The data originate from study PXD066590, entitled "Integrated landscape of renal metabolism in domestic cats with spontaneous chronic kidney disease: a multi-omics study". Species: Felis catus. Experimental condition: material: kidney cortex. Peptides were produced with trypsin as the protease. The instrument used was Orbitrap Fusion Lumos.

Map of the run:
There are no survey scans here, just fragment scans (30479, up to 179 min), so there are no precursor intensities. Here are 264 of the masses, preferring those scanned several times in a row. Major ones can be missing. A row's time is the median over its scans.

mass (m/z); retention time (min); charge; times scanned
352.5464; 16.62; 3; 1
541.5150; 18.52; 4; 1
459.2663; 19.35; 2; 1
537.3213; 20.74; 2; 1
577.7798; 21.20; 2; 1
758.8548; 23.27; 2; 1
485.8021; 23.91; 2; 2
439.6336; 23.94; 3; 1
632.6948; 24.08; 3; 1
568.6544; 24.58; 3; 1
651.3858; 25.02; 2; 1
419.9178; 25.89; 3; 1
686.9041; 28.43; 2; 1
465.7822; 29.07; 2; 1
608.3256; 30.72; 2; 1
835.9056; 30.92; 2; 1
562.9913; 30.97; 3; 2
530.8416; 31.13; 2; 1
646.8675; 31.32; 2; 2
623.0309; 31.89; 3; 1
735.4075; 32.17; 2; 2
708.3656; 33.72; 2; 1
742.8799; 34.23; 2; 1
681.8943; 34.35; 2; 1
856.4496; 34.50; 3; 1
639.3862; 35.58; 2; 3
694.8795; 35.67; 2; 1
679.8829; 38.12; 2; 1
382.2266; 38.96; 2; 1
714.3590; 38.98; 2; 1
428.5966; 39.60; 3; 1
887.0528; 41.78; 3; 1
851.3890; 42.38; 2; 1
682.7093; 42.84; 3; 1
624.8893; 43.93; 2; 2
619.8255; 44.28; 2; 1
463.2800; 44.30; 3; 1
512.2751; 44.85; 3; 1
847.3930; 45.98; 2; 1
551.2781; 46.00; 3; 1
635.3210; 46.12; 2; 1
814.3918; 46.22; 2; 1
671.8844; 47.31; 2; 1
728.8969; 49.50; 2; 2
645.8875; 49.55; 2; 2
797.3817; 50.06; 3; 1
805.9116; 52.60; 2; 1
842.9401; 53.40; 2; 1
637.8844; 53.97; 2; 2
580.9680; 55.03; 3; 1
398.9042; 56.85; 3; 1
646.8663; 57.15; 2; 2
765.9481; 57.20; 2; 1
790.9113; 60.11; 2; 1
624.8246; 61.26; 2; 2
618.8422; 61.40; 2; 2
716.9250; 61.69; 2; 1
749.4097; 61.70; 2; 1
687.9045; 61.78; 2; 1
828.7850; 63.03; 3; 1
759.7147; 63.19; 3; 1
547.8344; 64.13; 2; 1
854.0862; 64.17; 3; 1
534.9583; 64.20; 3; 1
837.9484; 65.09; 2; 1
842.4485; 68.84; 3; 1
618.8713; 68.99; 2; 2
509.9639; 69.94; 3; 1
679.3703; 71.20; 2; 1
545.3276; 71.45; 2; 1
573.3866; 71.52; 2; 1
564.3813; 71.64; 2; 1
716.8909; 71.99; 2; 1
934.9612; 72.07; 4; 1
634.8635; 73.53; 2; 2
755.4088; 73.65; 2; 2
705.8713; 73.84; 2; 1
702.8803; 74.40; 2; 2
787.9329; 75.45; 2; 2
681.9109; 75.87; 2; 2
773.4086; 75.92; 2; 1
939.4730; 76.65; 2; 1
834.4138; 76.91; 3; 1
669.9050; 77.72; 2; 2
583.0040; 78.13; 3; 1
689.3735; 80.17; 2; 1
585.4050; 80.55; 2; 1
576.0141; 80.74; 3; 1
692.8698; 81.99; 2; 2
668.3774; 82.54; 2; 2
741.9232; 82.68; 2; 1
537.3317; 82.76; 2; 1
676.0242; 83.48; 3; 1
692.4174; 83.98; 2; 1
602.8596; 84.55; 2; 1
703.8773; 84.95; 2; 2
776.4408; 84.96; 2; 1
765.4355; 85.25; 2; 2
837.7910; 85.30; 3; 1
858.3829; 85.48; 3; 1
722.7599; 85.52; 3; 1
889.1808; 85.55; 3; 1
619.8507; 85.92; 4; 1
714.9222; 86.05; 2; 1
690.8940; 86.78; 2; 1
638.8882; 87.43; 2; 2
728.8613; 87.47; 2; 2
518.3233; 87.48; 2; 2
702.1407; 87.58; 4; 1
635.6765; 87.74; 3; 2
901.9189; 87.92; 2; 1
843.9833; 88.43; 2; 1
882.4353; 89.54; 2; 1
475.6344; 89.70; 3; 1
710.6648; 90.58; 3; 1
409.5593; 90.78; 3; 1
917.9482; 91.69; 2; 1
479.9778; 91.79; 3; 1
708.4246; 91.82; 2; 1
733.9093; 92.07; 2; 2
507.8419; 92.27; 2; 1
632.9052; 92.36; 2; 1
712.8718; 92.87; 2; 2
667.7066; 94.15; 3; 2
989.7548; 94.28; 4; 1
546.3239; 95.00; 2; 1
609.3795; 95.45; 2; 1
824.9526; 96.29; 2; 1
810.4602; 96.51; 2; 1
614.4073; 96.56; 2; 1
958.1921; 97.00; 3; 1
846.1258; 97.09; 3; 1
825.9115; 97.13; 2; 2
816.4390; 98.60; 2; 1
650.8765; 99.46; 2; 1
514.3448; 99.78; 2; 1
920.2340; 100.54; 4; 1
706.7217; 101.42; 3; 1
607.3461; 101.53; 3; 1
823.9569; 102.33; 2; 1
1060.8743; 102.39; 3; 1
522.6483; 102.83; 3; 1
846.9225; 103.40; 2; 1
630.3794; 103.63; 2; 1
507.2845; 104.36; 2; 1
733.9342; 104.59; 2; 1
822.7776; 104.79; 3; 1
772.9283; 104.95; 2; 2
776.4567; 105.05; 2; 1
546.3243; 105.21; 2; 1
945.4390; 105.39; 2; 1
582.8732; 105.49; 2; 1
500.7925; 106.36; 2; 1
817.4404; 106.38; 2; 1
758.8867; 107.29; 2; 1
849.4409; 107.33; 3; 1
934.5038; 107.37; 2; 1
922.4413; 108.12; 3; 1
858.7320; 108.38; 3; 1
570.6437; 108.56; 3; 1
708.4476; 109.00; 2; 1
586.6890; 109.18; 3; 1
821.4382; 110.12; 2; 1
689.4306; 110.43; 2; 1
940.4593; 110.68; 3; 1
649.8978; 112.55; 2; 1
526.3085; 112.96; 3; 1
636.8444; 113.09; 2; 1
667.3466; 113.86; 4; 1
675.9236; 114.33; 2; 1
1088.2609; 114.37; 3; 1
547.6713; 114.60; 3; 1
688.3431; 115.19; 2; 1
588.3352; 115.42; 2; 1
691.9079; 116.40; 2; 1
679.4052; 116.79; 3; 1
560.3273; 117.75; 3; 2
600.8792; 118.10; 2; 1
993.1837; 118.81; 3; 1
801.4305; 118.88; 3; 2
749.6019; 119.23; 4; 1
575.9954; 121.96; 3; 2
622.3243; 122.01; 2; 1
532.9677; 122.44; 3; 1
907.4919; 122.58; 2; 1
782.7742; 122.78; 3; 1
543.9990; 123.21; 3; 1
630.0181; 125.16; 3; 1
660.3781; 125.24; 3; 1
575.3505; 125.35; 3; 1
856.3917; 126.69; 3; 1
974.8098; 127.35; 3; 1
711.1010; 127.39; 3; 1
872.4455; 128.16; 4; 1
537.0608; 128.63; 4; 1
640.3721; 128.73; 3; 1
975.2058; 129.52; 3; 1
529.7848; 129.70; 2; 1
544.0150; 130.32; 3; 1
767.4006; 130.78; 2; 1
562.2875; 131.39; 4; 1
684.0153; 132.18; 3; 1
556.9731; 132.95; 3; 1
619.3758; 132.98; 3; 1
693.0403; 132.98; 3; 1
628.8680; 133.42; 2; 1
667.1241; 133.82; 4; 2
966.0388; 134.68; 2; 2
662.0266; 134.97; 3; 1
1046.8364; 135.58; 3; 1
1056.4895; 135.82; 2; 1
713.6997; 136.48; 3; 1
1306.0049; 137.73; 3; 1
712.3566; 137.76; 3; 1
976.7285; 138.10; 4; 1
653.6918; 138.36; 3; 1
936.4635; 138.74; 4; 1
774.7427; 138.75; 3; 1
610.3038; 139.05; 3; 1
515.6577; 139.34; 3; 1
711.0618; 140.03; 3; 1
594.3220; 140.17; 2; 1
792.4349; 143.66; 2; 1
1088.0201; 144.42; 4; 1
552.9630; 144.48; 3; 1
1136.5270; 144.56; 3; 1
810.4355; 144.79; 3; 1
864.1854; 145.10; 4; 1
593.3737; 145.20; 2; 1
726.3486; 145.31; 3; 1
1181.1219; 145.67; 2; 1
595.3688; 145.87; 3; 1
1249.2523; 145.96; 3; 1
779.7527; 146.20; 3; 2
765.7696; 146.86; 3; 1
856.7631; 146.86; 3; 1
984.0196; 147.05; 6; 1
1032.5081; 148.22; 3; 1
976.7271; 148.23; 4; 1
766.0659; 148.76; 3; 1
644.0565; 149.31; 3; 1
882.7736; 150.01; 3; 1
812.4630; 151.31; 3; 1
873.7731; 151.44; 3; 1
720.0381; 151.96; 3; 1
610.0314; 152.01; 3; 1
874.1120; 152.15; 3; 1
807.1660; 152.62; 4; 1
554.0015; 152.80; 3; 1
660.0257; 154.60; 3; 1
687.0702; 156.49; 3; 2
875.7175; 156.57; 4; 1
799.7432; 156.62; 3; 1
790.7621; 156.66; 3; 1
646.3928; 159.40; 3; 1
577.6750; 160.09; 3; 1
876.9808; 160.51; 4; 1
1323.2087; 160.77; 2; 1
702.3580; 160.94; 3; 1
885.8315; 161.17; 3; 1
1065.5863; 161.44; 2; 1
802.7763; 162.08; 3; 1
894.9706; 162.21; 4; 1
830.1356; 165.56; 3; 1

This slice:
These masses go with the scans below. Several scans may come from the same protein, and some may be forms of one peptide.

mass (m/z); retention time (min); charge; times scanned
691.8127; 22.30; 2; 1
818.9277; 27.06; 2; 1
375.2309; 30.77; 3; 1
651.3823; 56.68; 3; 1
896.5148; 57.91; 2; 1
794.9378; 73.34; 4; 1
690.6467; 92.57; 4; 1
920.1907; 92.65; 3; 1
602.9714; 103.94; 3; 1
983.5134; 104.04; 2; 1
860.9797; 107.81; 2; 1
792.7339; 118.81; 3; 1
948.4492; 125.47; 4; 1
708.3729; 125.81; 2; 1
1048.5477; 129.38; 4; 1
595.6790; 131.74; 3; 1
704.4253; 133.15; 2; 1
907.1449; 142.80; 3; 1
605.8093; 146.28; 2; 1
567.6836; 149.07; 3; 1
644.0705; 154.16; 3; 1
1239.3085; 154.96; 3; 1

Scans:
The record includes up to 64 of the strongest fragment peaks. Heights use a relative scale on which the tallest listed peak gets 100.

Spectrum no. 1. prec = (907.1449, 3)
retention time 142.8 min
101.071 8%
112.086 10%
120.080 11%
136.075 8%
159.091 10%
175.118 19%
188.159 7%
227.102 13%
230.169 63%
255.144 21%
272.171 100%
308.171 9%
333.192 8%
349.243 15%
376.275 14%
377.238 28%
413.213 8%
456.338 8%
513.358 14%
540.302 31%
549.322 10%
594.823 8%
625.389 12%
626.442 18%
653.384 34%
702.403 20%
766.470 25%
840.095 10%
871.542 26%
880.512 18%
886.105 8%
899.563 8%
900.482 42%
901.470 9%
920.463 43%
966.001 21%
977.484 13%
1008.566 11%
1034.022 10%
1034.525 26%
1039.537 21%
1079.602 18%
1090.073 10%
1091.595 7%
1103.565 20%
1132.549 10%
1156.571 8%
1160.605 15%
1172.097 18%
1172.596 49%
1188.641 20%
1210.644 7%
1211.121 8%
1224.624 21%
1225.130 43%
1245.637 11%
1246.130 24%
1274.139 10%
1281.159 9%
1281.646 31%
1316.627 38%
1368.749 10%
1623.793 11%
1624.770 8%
Peak identities:
y1 +R	175.12
y2 +P	272.17
y7	920.46
y9 +PD	1132.55
y11 +PS	1316.63
y17(2+)	977.48
y18(2+) +L	1034.02
y20(2+) +YI	1172.10
b1 +(+229.16)-F	377.24
b2 +Y	540.30
b3 +I	653.38
b4 +L	766.47
b5 +N	880.51
b6 +Q	1008.57
b7 +A	1079.60
b10(2+) +PAR	702.40
b14(2+)	900.48
b15(2+) +M	966.00
b16(2+) +F	1039.54
b17(2+) +Q	1103.57
b19(2+) +LE	1224.62
y2-NH3	255.14
y14-NH3	1623.79
a1	349.24
a3	625.39
precursor-NH3(3+)	901.47
internal EP	227.10
imm(Q)	101.07
imm(R-NH3)	112.09
imm(F)	120.08
imm(Y)	136.08
whole tag	230.17
b19(2+) M+1	1225.13
Shortlist:
1) (+229.16)-FYILNQAPARPSPDMFQLEPR (prob. 99%)

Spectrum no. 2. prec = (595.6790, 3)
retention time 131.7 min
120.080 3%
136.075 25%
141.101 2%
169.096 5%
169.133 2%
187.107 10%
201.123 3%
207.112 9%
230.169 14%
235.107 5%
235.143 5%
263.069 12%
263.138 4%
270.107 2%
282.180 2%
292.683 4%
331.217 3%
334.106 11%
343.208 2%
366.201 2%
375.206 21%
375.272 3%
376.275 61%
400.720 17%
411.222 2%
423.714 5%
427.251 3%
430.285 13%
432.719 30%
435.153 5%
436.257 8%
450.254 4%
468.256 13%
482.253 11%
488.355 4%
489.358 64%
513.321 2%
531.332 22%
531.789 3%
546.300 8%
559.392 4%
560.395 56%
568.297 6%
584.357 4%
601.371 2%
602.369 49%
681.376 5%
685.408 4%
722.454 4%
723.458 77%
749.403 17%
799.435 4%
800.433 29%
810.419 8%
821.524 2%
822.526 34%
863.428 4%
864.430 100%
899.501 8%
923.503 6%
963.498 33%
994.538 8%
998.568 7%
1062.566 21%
Peak identities: no assignments
Shortlist: none found

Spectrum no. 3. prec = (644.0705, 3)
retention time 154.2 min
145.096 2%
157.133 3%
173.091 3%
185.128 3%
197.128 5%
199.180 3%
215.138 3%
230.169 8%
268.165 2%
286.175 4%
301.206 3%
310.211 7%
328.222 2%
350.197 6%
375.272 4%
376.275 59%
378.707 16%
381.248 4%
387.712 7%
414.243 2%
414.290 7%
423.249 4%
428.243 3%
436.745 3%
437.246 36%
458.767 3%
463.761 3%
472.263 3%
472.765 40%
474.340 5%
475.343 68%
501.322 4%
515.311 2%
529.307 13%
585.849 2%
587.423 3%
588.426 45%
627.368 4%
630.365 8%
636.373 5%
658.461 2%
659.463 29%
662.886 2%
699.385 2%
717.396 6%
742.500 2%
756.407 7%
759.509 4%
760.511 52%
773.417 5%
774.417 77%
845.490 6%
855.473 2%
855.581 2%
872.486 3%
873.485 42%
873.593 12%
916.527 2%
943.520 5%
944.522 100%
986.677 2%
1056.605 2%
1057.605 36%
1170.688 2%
Peak identities:
y1 +K(+229.16)	376.28
y2 +V	475.34
y3 +L	588.43
y4 +A	659.46
y5 +T	760.51
y6 +I	873.59
y7 +L	986.68
b1 +(+229.16)-A	301.21
b2 +I	414.29
b3 +S	501.32
b4 +E	630.37
b5 +S	717.40
b6 +G	774.42
b7 +V	873.49
b8 +A	944.52
b9 +L	1057.61
b10 +I	1170.69
y5-H2O	742.50
y6-H2O	855.58
b5-H2O	699.39
b6-H2O	756.41
b7-H2O	855.47
a7	845.49
a8	916.53
internal TA-CO	145.10
internal AL-CO	157.13
internal TA	173.09
internal AL	185.13
internal IT-H2O	197.13
internal IT	215.14
internal ITA-H2O	268.17
internal ITA	286.18
internal LIT-H2O	310.21
internal LIT	328.22
whole tag	230.17
Shortlist:
1) (+229.16)-AISESGVALITALVK(+229.16) (prob. 99%)

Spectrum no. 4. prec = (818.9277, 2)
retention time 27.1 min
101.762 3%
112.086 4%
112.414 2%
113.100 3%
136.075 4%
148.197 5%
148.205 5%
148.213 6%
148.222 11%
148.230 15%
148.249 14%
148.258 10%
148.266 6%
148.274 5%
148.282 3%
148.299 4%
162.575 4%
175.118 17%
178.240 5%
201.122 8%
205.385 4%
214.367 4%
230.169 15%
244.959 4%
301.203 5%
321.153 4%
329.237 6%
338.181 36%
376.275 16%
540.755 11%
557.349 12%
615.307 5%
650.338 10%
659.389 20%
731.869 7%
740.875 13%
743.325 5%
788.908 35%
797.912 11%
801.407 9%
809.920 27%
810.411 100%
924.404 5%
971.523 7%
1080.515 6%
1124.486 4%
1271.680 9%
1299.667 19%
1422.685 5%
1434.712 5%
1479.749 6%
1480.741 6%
Peak identities:
y1 +R	175.12
y2 +Y	338.18
y7	924.40
y8(2+) +R	540.76
b1 +(+229.16)-V	329.24
b3 +LD	557.35
b6 +REE	971.52
b9 +QAE	1299.67
b9(2+)	650.34
b10(2+) +Y	731.87
y2-NH3	321.15
a9	1271.68
precursor-H2O(2+)	809.92
precursor-NH3(2+)	810.41
imm(R-NH3)	112.09
imm(Y)	136.08
whole tag	230.17
Shortlist:
1) (+229.16)-VLDREEQAEYR (prob. 99%)

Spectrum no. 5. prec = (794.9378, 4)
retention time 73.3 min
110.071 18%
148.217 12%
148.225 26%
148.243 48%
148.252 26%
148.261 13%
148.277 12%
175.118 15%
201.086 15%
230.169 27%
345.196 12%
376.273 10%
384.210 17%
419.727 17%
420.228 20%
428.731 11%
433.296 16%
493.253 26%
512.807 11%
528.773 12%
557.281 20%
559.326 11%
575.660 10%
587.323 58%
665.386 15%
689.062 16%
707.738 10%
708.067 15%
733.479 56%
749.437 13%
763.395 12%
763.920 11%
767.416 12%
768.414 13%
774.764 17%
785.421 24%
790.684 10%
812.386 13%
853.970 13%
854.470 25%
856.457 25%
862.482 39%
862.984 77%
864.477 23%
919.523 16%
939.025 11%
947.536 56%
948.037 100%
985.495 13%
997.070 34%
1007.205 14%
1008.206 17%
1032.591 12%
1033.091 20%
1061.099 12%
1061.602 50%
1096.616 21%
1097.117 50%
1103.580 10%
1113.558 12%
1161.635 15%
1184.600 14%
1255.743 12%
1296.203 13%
Peak identities:
y1 +R	175.12
y11(2+)	749.44
y13(2+) +PE	862.48
y15(2+) +GL	947.54
y16(2+) +V	997.07
y17(2+) +A	1032.59
y18(2+) +G	1061.10
y18(3+)	707.74
y19(2+) +A	1096.62
b1 +(+229.16)-D	345.20
b3 +LE	587.32
b5 +PT	785.42
b6 +A	856.46
b7 +E	985.50
b9 +AG	1113.56
b10 +A	1184.60
y13-NH3(2+)	853.97
y15-NH3(2+)	939.03
b5-H2O	767.42
a3	559.33
precursor-NH3(4+)	790.68
whole tag	230.17
y18(3+) M+1	708.07
y13-NH3(2+) M+1	854.47
y13(2+) M+1	862.98
y15(2+) M+1	948.04
y17(2+) M+1	1033.09
y19(2+) M+1	1097.12
Shortlist:
1) (+229.16)-DLEPTAEAGAVGLPESRPETAQPVK(+229.16)R (prob. 90%)

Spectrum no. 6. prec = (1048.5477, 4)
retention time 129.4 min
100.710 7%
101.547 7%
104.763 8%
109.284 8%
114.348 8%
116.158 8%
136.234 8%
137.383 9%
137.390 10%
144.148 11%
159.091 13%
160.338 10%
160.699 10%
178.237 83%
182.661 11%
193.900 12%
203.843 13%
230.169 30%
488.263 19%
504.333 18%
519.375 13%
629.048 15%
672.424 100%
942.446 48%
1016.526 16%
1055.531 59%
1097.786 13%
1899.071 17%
Peak identities:
y2 +QK(+229.16)	504.33
y4 +PA	672.42
b3 +(+229.16)-SGN	488.26
b8	942.45
b9 +L	1055.53
imm(W)	159.09
whole tag	230.17
Shortlist:
1) (+229.16)-SGNPNGEGLPSWPAYDQK(+229.16)EGYLQIGATTQPAQK(+229.16) as its M+1 isotope (prob. 50%)

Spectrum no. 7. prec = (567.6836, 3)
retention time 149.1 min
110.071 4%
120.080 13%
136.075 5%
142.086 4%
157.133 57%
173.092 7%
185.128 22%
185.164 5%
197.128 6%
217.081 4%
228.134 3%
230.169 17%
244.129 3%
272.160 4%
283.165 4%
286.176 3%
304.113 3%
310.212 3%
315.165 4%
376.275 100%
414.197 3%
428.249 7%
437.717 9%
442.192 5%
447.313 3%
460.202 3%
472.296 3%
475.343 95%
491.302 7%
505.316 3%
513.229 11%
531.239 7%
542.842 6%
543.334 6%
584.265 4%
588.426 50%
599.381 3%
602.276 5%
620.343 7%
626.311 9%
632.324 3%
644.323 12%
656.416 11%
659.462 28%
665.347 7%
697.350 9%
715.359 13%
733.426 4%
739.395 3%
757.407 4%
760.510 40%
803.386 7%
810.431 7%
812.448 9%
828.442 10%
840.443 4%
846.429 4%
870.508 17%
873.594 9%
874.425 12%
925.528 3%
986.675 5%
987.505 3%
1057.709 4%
Compared with scan 3, this peptide measures about 229.16 Da lighter. The peaks in common include that scan's y1, y2, y3, y4, y5, y6 and y7. Moved by the same mass: scan 3's b2 to 185.13, b3 to 272.16, b7 to 644.32, b8 to 715.36, b9 to 828.44.
Peak identities:
y1 +K(+229.16)	376.28
y2 +V	475.34
y3 +L	588.43
y4 +A	659.46
y5 +T	760.51
y6 +I	873.59
y7 +L	986.68
y8 +A	1057.71
b2 +AI	185.13
b3 +S	272.16
b7	644.32
b8 +A	715.36
b9 +L	828.44
b7-H2O	626.31
b8-H2O	697.35
b9-H2O	810.43
a2	157.13
internal TA	173.09
internal SE	217.08
internal GVA	228.13
internal SGV	244.13
internal ITA	286.18
internal SES	304.11
internal SGVA	315.17
whole tag	230.17
Shortlist:
1) AISESGVALITALVK(+229.16) (prob. 99%)

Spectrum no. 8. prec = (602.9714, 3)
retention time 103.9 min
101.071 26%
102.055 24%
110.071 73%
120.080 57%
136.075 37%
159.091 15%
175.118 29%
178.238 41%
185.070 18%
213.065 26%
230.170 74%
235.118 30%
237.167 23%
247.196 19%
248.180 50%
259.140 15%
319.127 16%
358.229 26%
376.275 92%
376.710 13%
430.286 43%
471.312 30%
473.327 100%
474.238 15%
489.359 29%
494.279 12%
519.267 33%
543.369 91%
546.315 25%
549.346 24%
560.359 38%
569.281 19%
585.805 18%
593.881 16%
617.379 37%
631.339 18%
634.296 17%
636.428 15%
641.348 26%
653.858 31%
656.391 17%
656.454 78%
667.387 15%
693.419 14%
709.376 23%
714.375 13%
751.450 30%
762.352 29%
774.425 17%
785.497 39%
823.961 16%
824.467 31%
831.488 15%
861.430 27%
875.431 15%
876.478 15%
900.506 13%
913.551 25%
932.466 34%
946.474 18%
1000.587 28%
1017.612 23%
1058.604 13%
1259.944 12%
Peak identities:
y1 +R	175.12
y4 +GWT	519.27
y5 +D	634.30
y6 +Q	762.35
y7 +L	875.43
y8 +A	946.47
b1 +(+229.16)-Q	358.23
b2 +L	471.31
b3 +C(+57.02)	631.34
b5 +TE	861.43
b6 +A	932.47
y2-NH3	259.14
b4-H2O	714.38
imm(Q)	101.07
imm(E)	102.06
imm(W)	159.09
whole tag	230.17
Shortlist:
1) (+229.16)-QLC(+57.02)TEALQDGWTR (prob. 99%)

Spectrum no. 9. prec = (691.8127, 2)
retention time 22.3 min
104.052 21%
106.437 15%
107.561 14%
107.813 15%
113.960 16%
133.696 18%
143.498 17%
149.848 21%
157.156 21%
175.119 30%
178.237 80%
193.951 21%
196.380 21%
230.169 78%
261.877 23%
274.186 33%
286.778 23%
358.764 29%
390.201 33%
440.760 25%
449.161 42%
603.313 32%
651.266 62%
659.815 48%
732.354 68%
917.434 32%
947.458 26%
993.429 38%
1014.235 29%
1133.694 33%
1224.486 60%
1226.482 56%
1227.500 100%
Peak identities:
y1 +R	175.12
y5	651.27
y8 +NVE	993.43
b1 +(+229.16)-C(+57.02)	390.20
b3 +NV	603.31
b4 +E	732.35
b6 +GQ	917.43
y3-NH3	449.16
imm(M)	104.05
whole tag	230.17
Shortlist:
1) (+229.16)-C(+57.02)NVEGQC(+57.02)MR (prob. 98%)

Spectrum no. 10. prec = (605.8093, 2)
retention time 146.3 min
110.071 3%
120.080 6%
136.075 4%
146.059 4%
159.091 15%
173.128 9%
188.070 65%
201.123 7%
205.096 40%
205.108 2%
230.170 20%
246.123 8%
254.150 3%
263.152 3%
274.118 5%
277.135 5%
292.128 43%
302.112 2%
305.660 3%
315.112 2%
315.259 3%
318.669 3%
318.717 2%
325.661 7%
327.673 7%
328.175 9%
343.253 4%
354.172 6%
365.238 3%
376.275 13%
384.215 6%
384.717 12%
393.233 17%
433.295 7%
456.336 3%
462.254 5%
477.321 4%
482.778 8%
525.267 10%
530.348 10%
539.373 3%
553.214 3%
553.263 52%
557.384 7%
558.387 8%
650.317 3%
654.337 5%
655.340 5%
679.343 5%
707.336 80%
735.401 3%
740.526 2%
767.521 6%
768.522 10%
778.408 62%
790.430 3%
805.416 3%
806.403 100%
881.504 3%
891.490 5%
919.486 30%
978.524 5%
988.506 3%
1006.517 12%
Peak identities:
y1 +W	205.10
y2 +S	292.13
b1 +(+229.16)-Y	393.23
b2 +C(+57.02)	553.26
b3 +P	650.32
b4 +G	707.34
b5 +V	806.40
b6 +L	919.49
b7 +S	1006.52
y2-H2O	274.12
b7-H2O	988.51
a1	365.24
a2	525.27
a4	679.34
a5	778.41
a6	891.49
a7	978.52
internal LS-CO	173.13
internal LS	201.12
internal PGV	254.15
internal C(+57.02)PG	315.11
imm(Y)	136.08
imm(W)	159.09
whole tag	230.17
Shortlist:
1) (+229.16)-YC(+57.02)PGVLSW (prob. 99%)

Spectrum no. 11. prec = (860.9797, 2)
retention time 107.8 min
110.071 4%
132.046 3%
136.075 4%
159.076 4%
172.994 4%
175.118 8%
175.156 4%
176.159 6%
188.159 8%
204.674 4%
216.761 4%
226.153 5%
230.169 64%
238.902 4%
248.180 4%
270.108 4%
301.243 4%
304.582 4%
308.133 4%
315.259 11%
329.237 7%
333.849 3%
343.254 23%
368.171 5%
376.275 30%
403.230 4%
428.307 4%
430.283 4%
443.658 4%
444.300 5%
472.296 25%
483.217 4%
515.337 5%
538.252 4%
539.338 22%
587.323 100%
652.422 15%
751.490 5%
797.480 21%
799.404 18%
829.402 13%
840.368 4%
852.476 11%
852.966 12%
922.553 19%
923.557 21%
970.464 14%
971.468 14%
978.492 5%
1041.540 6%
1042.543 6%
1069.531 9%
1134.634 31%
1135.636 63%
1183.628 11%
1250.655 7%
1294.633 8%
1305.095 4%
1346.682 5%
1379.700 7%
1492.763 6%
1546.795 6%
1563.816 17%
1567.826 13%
Peak identities:
y1 +K(+229.16)	376.28
y2 +Y	539.34
y3 +L	652.42
y4 +V	751.49
y6 +GN	922.55
y8 +PD	1134.63
b1 +(+229.16)-L	343.25
b2 +E	472.30
b3 +D	587.32
b5 +PD	799.40
b7 +GN	970.46
b8 +V	1069.53
a1	315.26
a2	444.30
a8	1041.54
internal PDG	270.11
internal PDGNV	483.22
imm(Y)	136.08
whole tag	230.17
y6 M+1	923.56
b7 M+1	971.47
a8 M+1	1042.54
Shortlist:
1) (+229.16)-LEDPDGNVLYK(+229.16) (prob. 99%)

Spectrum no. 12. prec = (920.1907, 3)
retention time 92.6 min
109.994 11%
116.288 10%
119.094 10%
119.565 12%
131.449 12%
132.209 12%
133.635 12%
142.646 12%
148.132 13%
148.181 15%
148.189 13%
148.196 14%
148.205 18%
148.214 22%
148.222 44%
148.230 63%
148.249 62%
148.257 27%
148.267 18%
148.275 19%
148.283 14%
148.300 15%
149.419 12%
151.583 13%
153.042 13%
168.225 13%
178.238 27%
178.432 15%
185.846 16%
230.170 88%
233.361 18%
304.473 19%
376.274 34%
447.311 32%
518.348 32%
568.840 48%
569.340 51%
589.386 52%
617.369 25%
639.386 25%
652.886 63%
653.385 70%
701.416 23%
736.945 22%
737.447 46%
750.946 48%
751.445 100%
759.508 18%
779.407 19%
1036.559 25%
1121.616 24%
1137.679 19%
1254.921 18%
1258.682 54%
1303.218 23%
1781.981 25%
Peak identities:
y1 +K(+229.16)	376.27
y2 +A	447.31
y3 +A	518.35
y4 +A	589.39
y11	1258.68
b5	779.41
b6(2+) +K(+229.16)	568.84
b7(2+) +P	617.37
b8(2+) +A	652.89
b9(2+) +P	701.42
b10(2+) +V	750.95
whole tag	230.17
b6(2+) M+1	569.34
b8(2+) M+1	653.39
Shortlist:
1) (+229.16)-TETFAK(+229.16)PAPVPGESEAVAAAK(+229.16) (prob. 99%)

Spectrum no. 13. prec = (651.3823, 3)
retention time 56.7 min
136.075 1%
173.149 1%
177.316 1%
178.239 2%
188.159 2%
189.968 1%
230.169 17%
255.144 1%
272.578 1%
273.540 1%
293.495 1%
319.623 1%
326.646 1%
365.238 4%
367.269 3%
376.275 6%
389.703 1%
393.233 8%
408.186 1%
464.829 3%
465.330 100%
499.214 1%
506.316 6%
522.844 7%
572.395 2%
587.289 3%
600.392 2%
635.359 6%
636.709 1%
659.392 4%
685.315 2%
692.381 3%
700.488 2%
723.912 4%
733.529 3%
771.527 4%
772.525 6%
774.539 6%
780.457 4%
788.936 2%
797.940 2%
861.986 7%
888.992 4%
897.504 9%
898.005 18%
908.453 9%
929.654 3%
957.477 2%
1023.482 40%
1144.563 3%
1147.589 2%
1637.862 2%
Peak identities:
y1 +K(+229.16)	376.28
y2 +K(+229.16)	733.53
y2(2+)	367.27
y4 +PV	929.65
y4(2+)	465.33
y5(2+) +D	522.84
y8(2+) +GTD	659.39
y9(2+) +E	723.91
y10(2+) +L	780.46
b1 +(+229.16)-Y	393.23
b2 +L	506.32
b3 +E	635.36
b4 +G	692.38
b6 +TD	908.45
b7 +D	1023.48
b10(2+) +PVK(+229.16)	788.94
a1	365.24
imm(Y)	136.08
whole tag	230.17
Shortlist:
1) (+229.16)-YLEGTDDPVK(+229.16)K(+229.16) (prob. 99%)

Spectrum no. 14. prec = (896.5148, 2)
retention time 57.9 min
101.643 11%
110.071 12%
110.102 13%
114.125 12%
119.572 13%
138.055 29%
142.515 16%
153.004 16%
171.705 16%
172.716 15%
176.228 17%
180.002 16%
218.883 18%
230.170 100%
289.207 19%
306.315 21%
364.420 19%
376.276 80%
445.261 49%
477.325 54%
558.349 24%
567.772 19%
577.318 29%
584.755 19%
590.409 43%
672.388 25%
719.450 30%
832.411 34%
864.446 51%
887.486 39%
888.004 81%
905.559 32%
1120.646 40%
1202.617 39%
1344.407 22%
Peak identities:
y1 +K(+229.16)	376.28
y2 +T	477.33
y3 +I	590.41
y4 +E	719.45
y6 +SV	905.56
y8 +SQ	1120.65
b2 +(+229.16)-SQ	445.26
b3 +L	558.35
b4 +N	672.39
b6 +SQ	887.49
b9 +SVE	1202.62
a1	289.21
precursor-NH3(2+)	888.00
whole tag	230.17
Shortlist:
1) (+229.16)-SQLNSQSVEITK(+229.16) (prob. 99%)

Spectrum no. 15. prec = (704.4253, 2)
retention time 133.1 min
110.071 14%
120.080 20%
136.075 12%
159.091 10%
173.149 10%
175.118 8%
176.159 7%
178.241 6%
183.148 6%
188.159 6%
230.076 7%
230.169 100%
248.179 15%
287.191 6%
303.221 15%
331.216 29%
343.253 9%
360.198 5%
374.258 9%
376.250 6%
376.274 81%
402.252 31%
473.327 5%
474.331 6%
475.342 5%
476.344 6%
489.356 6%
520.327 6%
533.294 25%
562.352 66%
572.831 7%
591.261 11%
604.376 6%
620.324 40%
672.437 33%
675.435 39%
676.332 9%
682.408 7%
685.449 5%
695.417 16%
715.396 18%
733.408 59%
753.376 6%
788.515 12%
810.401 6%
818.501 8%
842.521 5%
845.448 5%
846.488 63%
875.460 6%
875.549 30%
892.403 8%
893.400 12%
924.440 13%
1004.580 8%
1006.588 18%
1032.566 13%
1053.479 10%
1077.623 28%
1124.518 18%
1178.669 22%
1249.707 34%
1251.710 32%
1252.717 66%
Peak identities:
y1 +K(+229.16)	376.27
y2 +W	562.35
y3 +L	675.44
y4 +L	788.52
y5 +S	875.55
y6 +M	1006.59
y7 +A	1077.62
b1 +(+229.16)-T	331.22
b2 +A	402.25
b3 +M	533.29
b4 +S	620.32
b5 +L	733.41
b6 +L	846.49
b7 +W	1032.57
b5-H2O	715.40
a1	303.22
a2	374.26
a6	818.50
a7	1004.58
precursor-H2O(2+)	695.42
imm(W)	159.09
whole tag	230.17
Shortlist:
1) (+229.16)-TAMSLLWK(+229.16) (prob. 99%)

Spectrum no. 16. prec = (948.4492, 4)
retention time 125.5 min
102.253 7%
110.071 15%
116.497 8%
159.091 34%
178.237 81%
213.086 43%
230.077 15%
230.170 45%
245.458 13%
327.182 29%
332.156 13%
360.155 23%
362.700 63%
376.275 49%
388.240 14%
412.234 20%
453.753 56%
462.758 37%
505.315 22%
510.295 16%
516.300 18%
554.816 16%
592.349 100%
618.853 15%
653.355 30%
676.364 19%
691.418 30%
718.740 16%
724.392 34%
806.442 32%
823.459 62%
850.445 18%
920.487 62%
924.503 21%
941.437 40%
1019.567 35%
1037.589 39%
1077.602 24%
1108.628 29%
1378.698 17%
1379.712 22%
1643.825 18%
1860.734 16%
Peak identities:
y1 +K(+229.16)	376.28
y2 +E	505.32
y3 +S	592.35
y4 +V	691.42
y5 +D	806.44
y6 +N	920.49
y10	1378.70
b2 +(+229.16)-AS	388.24
b4 +AG	516.30
b5 +H	653.36
b5(2+)	327.18
b6 +A	724.39
b6(2+)	362.70
b7 +V	823.46
b7(2+)	412.23
b8 +T	924.50
b8(2+)	462.76
b9 +I	1037.59
b10 +A	1108.63
b10(2+)	554.82
b11(2+) +Q	618.85
b12(2+) +D	676.36
b18(2+)	941.44
b8-H2O(2+)	453.75
b9-H2O(2+)	510.30
internal DP	213.09
internal ND	230.08
internal PDF	360.16
imm(H)	110.07
imm(W)	159.09
whole tag	230.17
y10 M+1	1379.71
Shortlist:
1) (+229.16)-ASAGHAVTIAQDDGGADDWETDPDFVNDVSEK(+229.16) (prob. 99%)

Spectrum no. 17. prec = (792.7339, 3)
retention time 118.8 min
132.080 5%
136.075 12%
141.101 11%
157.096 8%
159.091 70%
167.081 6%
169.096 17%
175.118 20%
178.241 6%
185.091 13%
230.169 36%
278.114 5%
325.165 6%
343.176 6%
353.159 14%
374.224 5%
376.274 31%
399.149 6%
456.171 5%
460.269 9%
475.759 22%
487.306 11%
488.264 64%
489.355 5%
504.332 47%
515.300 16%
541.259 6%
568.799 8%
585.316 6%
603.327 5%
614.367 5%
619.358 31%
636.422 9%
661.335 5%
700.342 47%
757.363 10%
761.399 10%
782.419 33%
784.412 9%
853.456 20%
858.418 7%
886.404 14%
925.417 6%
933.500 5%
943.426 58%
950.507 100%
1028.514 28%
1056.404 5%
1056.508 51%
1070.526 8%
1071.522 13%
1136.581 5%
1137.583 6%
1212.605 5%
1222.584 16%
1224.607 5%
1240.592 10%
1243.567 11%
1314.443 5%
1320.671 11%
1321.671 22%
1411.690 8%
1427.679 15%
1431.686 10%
Peak identities:
y1 +K(+229.16)	376.27
y2 +Q	504.33
y3 +D	619.36
y4 +Y	782.42
y5 +A	853.46
y6 +P	950.51
y6(2+)	475.76
y7 +W	1136.58
y7(2+)	568.80
y9 +PS	1320.67
b2 +(+229.16)-SG	374.22
b3 +N	488.26
b4 +P	585.32
b5 +N(+0.98)	700.34
b6 +G	757.36
b7 +E	886.40
b8 +G	943.43
b9 +L	1056.51
b11 +PS	1240.59
y2-NH3	487.31
b8-H2O	925.42
b11-H2O	1222.58
a3	460.27
a9	1028.51
a11	1212.61
internal PA-CO	141.10
internal PS-CO	157.10
internal PS-H2O	167.08
internal PA	169.10
internal PS	185.09
internal PN(+0.98)GE	399.15
internal PN(+0.98)GEG	456.17
imm(Y)	136.08
imm(W)	159.09
whole tag	230.17
y7 M+1	1137.58
Shortlist:
1) (+229.16)-SGNPN(+0.98)GEGLPSWPAYDQK(+229.16) (prob. 99%)

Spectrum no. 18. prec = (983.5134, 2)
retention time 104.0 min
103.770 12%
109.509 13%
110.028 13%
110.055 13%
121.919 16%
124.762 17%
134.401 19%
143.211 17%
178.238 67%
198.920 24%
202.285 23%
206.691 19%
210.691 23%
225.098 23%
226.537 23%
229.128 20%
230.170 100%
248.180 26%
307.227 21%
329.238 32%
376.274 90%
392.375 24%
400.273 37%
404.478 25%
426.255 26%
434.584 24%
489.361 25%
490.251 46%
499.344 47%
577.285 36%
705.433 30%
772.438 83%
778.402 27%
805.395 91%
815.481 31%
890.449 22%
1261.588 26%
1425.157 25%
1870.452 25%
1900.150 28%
Peak identities:
y1 +K(+229.16)	376.27
y2 +L	489.36
y4 +SE	705.43
b2 +(+229.16)-ME	490.25
b3 +S	577.29
b5 +LD	805.40
b9	1261.59
whole tag	230.17
Shortlist:
1) (+229.16)-MESLDVNQDSELK(+229.16) (prob. 99%)

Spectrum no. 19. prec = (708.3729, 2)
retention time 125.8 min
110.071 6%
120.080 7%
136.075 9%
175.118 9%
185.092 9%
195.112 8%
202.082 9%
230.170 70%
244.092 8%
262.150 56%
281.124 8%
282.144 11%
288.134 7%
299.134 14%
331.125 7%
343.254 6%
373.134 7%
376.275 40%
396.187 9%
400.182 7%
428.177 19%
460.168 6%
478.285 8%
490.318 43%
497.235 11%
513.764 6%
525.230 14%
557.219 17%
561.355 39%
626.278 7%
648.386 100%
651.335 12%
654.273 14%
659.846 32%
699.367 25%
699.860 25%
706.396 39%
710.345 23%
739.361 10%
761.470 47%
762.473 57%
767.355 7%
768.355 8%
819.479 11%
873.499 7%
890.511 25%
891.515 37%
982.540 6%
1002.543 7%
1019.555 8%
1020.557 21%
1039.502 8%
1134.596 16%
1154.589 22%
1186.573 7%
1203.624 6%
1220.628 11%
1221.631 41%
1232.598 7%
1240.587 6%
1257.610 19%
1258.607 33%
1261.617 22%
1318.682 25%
Peak identities:
y1 +R	175.12
y2 +S	262.15
y5(2+) +YGD	299.13
y6 +L	710.35
y9 +TID	1039.50
b2 +(+229.16)-FT	478.29
b4 +ID	706.40
b5 +L	819.48
b6 +Y	982.54
b8 +GD	1154.59
precursor-H2O(2+)	699.37
precursor-NH3(2+)	699.86
imm(F)	120.08
imm(Y)	136.08
whole tag	230.17
Shortlist:
1) (+229.16)-FTIDLYGDSR (prob. 99%)

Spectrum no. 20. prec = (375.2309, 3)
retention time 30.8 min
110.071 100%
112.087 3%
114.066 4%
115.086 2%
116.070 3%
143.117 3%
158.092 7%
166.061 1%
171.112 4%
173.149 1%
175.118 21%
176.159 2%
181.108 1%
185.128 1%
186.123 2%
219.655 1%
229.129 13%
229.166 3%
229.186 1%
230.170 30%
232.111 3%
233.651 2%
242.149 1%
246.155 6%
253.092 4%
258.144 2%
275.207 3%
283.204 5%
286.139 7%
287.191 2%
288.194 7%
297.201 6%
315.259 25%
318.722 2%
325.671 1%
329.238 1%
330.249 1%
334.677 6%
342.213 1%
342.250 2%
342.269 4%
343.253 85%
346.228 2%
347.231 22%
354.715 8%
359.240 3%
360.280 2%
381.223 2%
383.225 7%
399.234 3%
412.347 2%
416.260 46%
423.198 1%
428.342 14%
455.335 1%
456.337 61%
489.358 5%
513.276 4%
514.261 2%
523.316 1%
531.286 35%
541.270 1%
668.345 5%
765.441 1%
Peak identities:
y1 +R	175.12
y2 +A	246.16
y3 +L	359.24
y4 +G	416.26
y5 +D	531.29
y6 +H	668.35
y6(2+)	334.68
b1 +(+229.16)-L	343.25
b2 +I	456.34
b3(2+) +H	297.20
b4(2+) +D	354.72
b5 +G	765.44
b5(2+)	383.23
y1-NH3	158.09
y2-NH3	229.13
y3-NH3	342.21
y4-NH3	399.23
y5-H2O	513.28
y5-NH3	514.26
y6-H2O(2+)	325.67
b3-H2O(2+)	288.19
a1	315.26
a2	428.34
internal GL-CO	143.12
internal GL	171.11
internal LA	185.13
internal GLA	242.15
internal HD	253.09
internal DGL	286.14
internal IHDG	423.20
imm(H)	110.07
imm(R-NH3)	112.09
whole tag	230.17
Shortlist:
1) (+229.16)-LIHDGLAR (prob. 99%)

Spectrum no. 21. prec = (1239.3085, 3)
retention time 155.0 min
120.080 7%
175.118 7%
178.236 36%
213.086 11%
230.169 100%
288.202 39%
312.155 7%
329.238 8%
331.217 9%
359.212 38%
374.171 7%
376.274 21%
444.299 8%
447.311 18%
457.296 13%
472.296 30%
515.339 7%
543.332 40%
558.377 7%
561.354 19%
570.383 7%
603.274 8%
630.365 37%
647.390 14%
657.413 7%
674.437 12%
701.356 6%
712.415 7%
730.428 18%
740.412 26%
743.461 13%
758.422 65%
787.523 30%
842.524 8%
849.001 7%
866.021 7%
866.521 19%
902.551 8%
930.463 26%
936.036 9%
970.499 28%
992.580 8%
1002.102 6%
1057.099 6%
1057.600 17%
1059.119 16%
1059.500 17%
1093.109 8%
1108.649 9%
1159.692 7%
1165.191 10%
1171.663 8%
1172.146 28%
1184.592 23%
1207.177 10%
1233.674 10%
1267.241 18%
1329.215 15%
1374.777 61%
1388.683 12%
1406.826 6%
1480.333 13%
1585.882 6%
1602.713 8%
Peak identities:
y1 +R	175.12
y2 +L	288.20
y9	930.46
y10 +E	1059.50
y15	1602.71
b1 +(+229.16)-V	329.24
b2 +Q	457.30
b3 +L	570.38
b4 +S	657.41
b15(2+)	936.04
b16(2+) +L	992.58
b17(2+) +E	1057.10
imm(F)	120.08
whole tag	230.17
b17(2+) M+1	1057.60
Shortlist:
1) (+229.16)-VQLSQGTRPGIPFLFLEALDEDEPGTANSDLR as its M+1 isotope (prob. 60%)
2) (+229.16)-VQLSQ(+0.98)GTRPGIPFLFLEALDEDEPGTANSDLR (prob. 5%)
Deamidation and a 13C precursor both add about 1 Da.

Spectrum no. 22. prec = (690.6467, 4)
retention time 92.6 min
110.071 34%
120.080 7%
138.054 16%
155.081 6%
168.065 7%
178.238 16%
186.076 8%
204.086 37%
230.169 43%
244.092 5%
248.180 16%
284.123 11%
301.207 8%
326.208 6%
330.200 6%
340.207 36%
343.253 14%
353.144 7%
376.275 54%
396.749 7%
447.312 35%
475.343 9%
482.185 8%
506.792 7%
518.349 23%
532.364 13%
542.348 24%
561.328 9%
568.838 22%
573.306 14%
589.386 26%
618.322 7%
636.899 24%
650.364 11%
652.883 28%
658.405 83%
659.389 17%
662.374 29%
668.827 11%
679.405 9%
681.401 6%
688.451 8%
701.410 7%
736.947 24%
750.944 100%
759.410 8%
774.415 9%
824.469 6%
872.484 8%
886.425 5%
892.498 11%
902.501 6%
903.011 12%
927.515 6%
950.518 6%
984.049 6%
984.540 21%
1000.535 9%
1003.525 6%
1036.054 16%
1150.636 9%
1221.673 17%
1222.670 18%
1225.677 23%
Peak identities:
y1 +K(+229.16)	376.28
y2 +A	447.31
y3 +A	518.35
y4 +A	589.39
y5 +V	688.45
b6(2+)	568.84
b8(2+) +PA	652.88
b9(2+) +P	701.41
b10(2+) +V	750.94
b13(2+) +PGE	892.50
b15(2+) +SE	1000.54
b16(2+) +A	1036.05
internal PGE	284.12
imm(F)	120.08
whole tag	230.17
Shortlist:
1) (+229.16)-TETFAK(+229.16)PAPVPGESEAVAAAK(+229.16) as its M+1 isotope (prob. 99%)

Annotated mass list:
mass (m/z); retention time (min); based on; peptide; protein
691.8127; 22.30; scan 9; (+229.16)-C(+57.02)NVEGQC(+57.02)MR; CDH16
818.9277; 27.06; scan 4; (+229.16)-VLDREEQAEYR; CDH16
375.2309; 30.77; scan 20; (+229.16)-LIHDGLAR; RPS12
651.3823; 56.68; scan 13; (+229.16)-YLEGTDDPVK(+229.16)K(+229.16); CES-K1
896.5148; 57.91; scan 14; (+229.16)-SQLNSQSVEITK(+229.16); USO1
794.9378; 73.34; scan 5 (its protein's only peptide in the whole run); (+229.16)-DLEPTAEAGAVGLPESRPETAQPVK(+229.16)R; ASPSCR1 (rests on one peptide)
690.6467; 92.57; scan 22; (+229.16)-TETFAK(+229.16)PAPVPGESEAVAAAK(+229.16) as its M+1 isotope; USO1
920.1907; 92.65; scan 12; (+229.16)-TETFAK(+229.16)PAPVPGESEAVAAAK(+229.16); USO1
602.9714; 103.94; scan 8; (+229.16)-QLC(+57.02)TEALQDGWTR; ENOSF1
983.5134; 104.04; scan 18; (+229.16)-MESLDVNQDSELK(+229.16); FKBP1B
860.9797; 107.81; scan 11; (+229.16)-LEDPDGNVLYK(+229.16); TMED7
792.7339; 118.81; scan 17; (+229.16)-SGNPN(+0.98)GEGLPSWPAYDQK(+229.16); CES-K1
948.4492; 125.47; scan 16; (+229.16)-ASAGHAVTIAQDDGGADDWETDPDFVNDVSEK(+229.16); CTTN
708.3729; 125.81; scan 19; (+229.16)-FTIDLYGDSR; CES-K1
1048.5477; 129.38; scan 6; (+229.16)-SGNPNGEGLPSWPAYDQK(+229.16)EGYLQIGATTQPAQK(+229.16) as its M+1 isotope (only a guess); CES-K1, if the peptide is right
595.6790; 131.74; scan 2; not assigned; -
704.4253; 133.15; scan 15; (+229.16)-TAMSLLWK(+229.16); CES-K1
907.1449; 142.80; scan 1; (+229.16)-FYILNQAPARPSPDMFQLEPR; CDH16
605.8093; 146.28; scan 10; (+229.16)-YC(+57.02)PGVLSW; MIOX
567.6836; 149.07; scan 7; AISESGVALITALVK(+229.16); CES-K1
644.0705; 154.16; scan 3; (+229.16)-AISESGVALITALVK(+229.16); CES-K1
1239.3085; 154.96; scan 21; (+229.16)-VQLSQGTRPGIPFLFLEALDEDEPGTANSDLR as its M+1 isotope (uncertain); CDH16, if the peptide is right

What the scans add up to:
- Scans 1, 4 and 9: 3 peptides of Cadherin domain-containing protein (CDH16, A0ABI7W4K3). These scans cover residues 83-93, 165-185 and 764-772 of its 829 residues. Scan 21 may belong here too.
- Scans 3, 7, 13, 15, 17 and 19: 5 peptides of Carboxylic ester hydrolase (CES-K1, Q766D7). These scans cover residues 244-258, 304-313, 376-383, 402-412 and 505-522 of its 566 residues. Scan 6 may belong here too.
- Scans 12, 14 and 22: 2 peptides of General vesicular transport factor p115 (USO1, A0ABI7X9N0). These scans cover residues 811-822 and 834-854 of its 974 residues.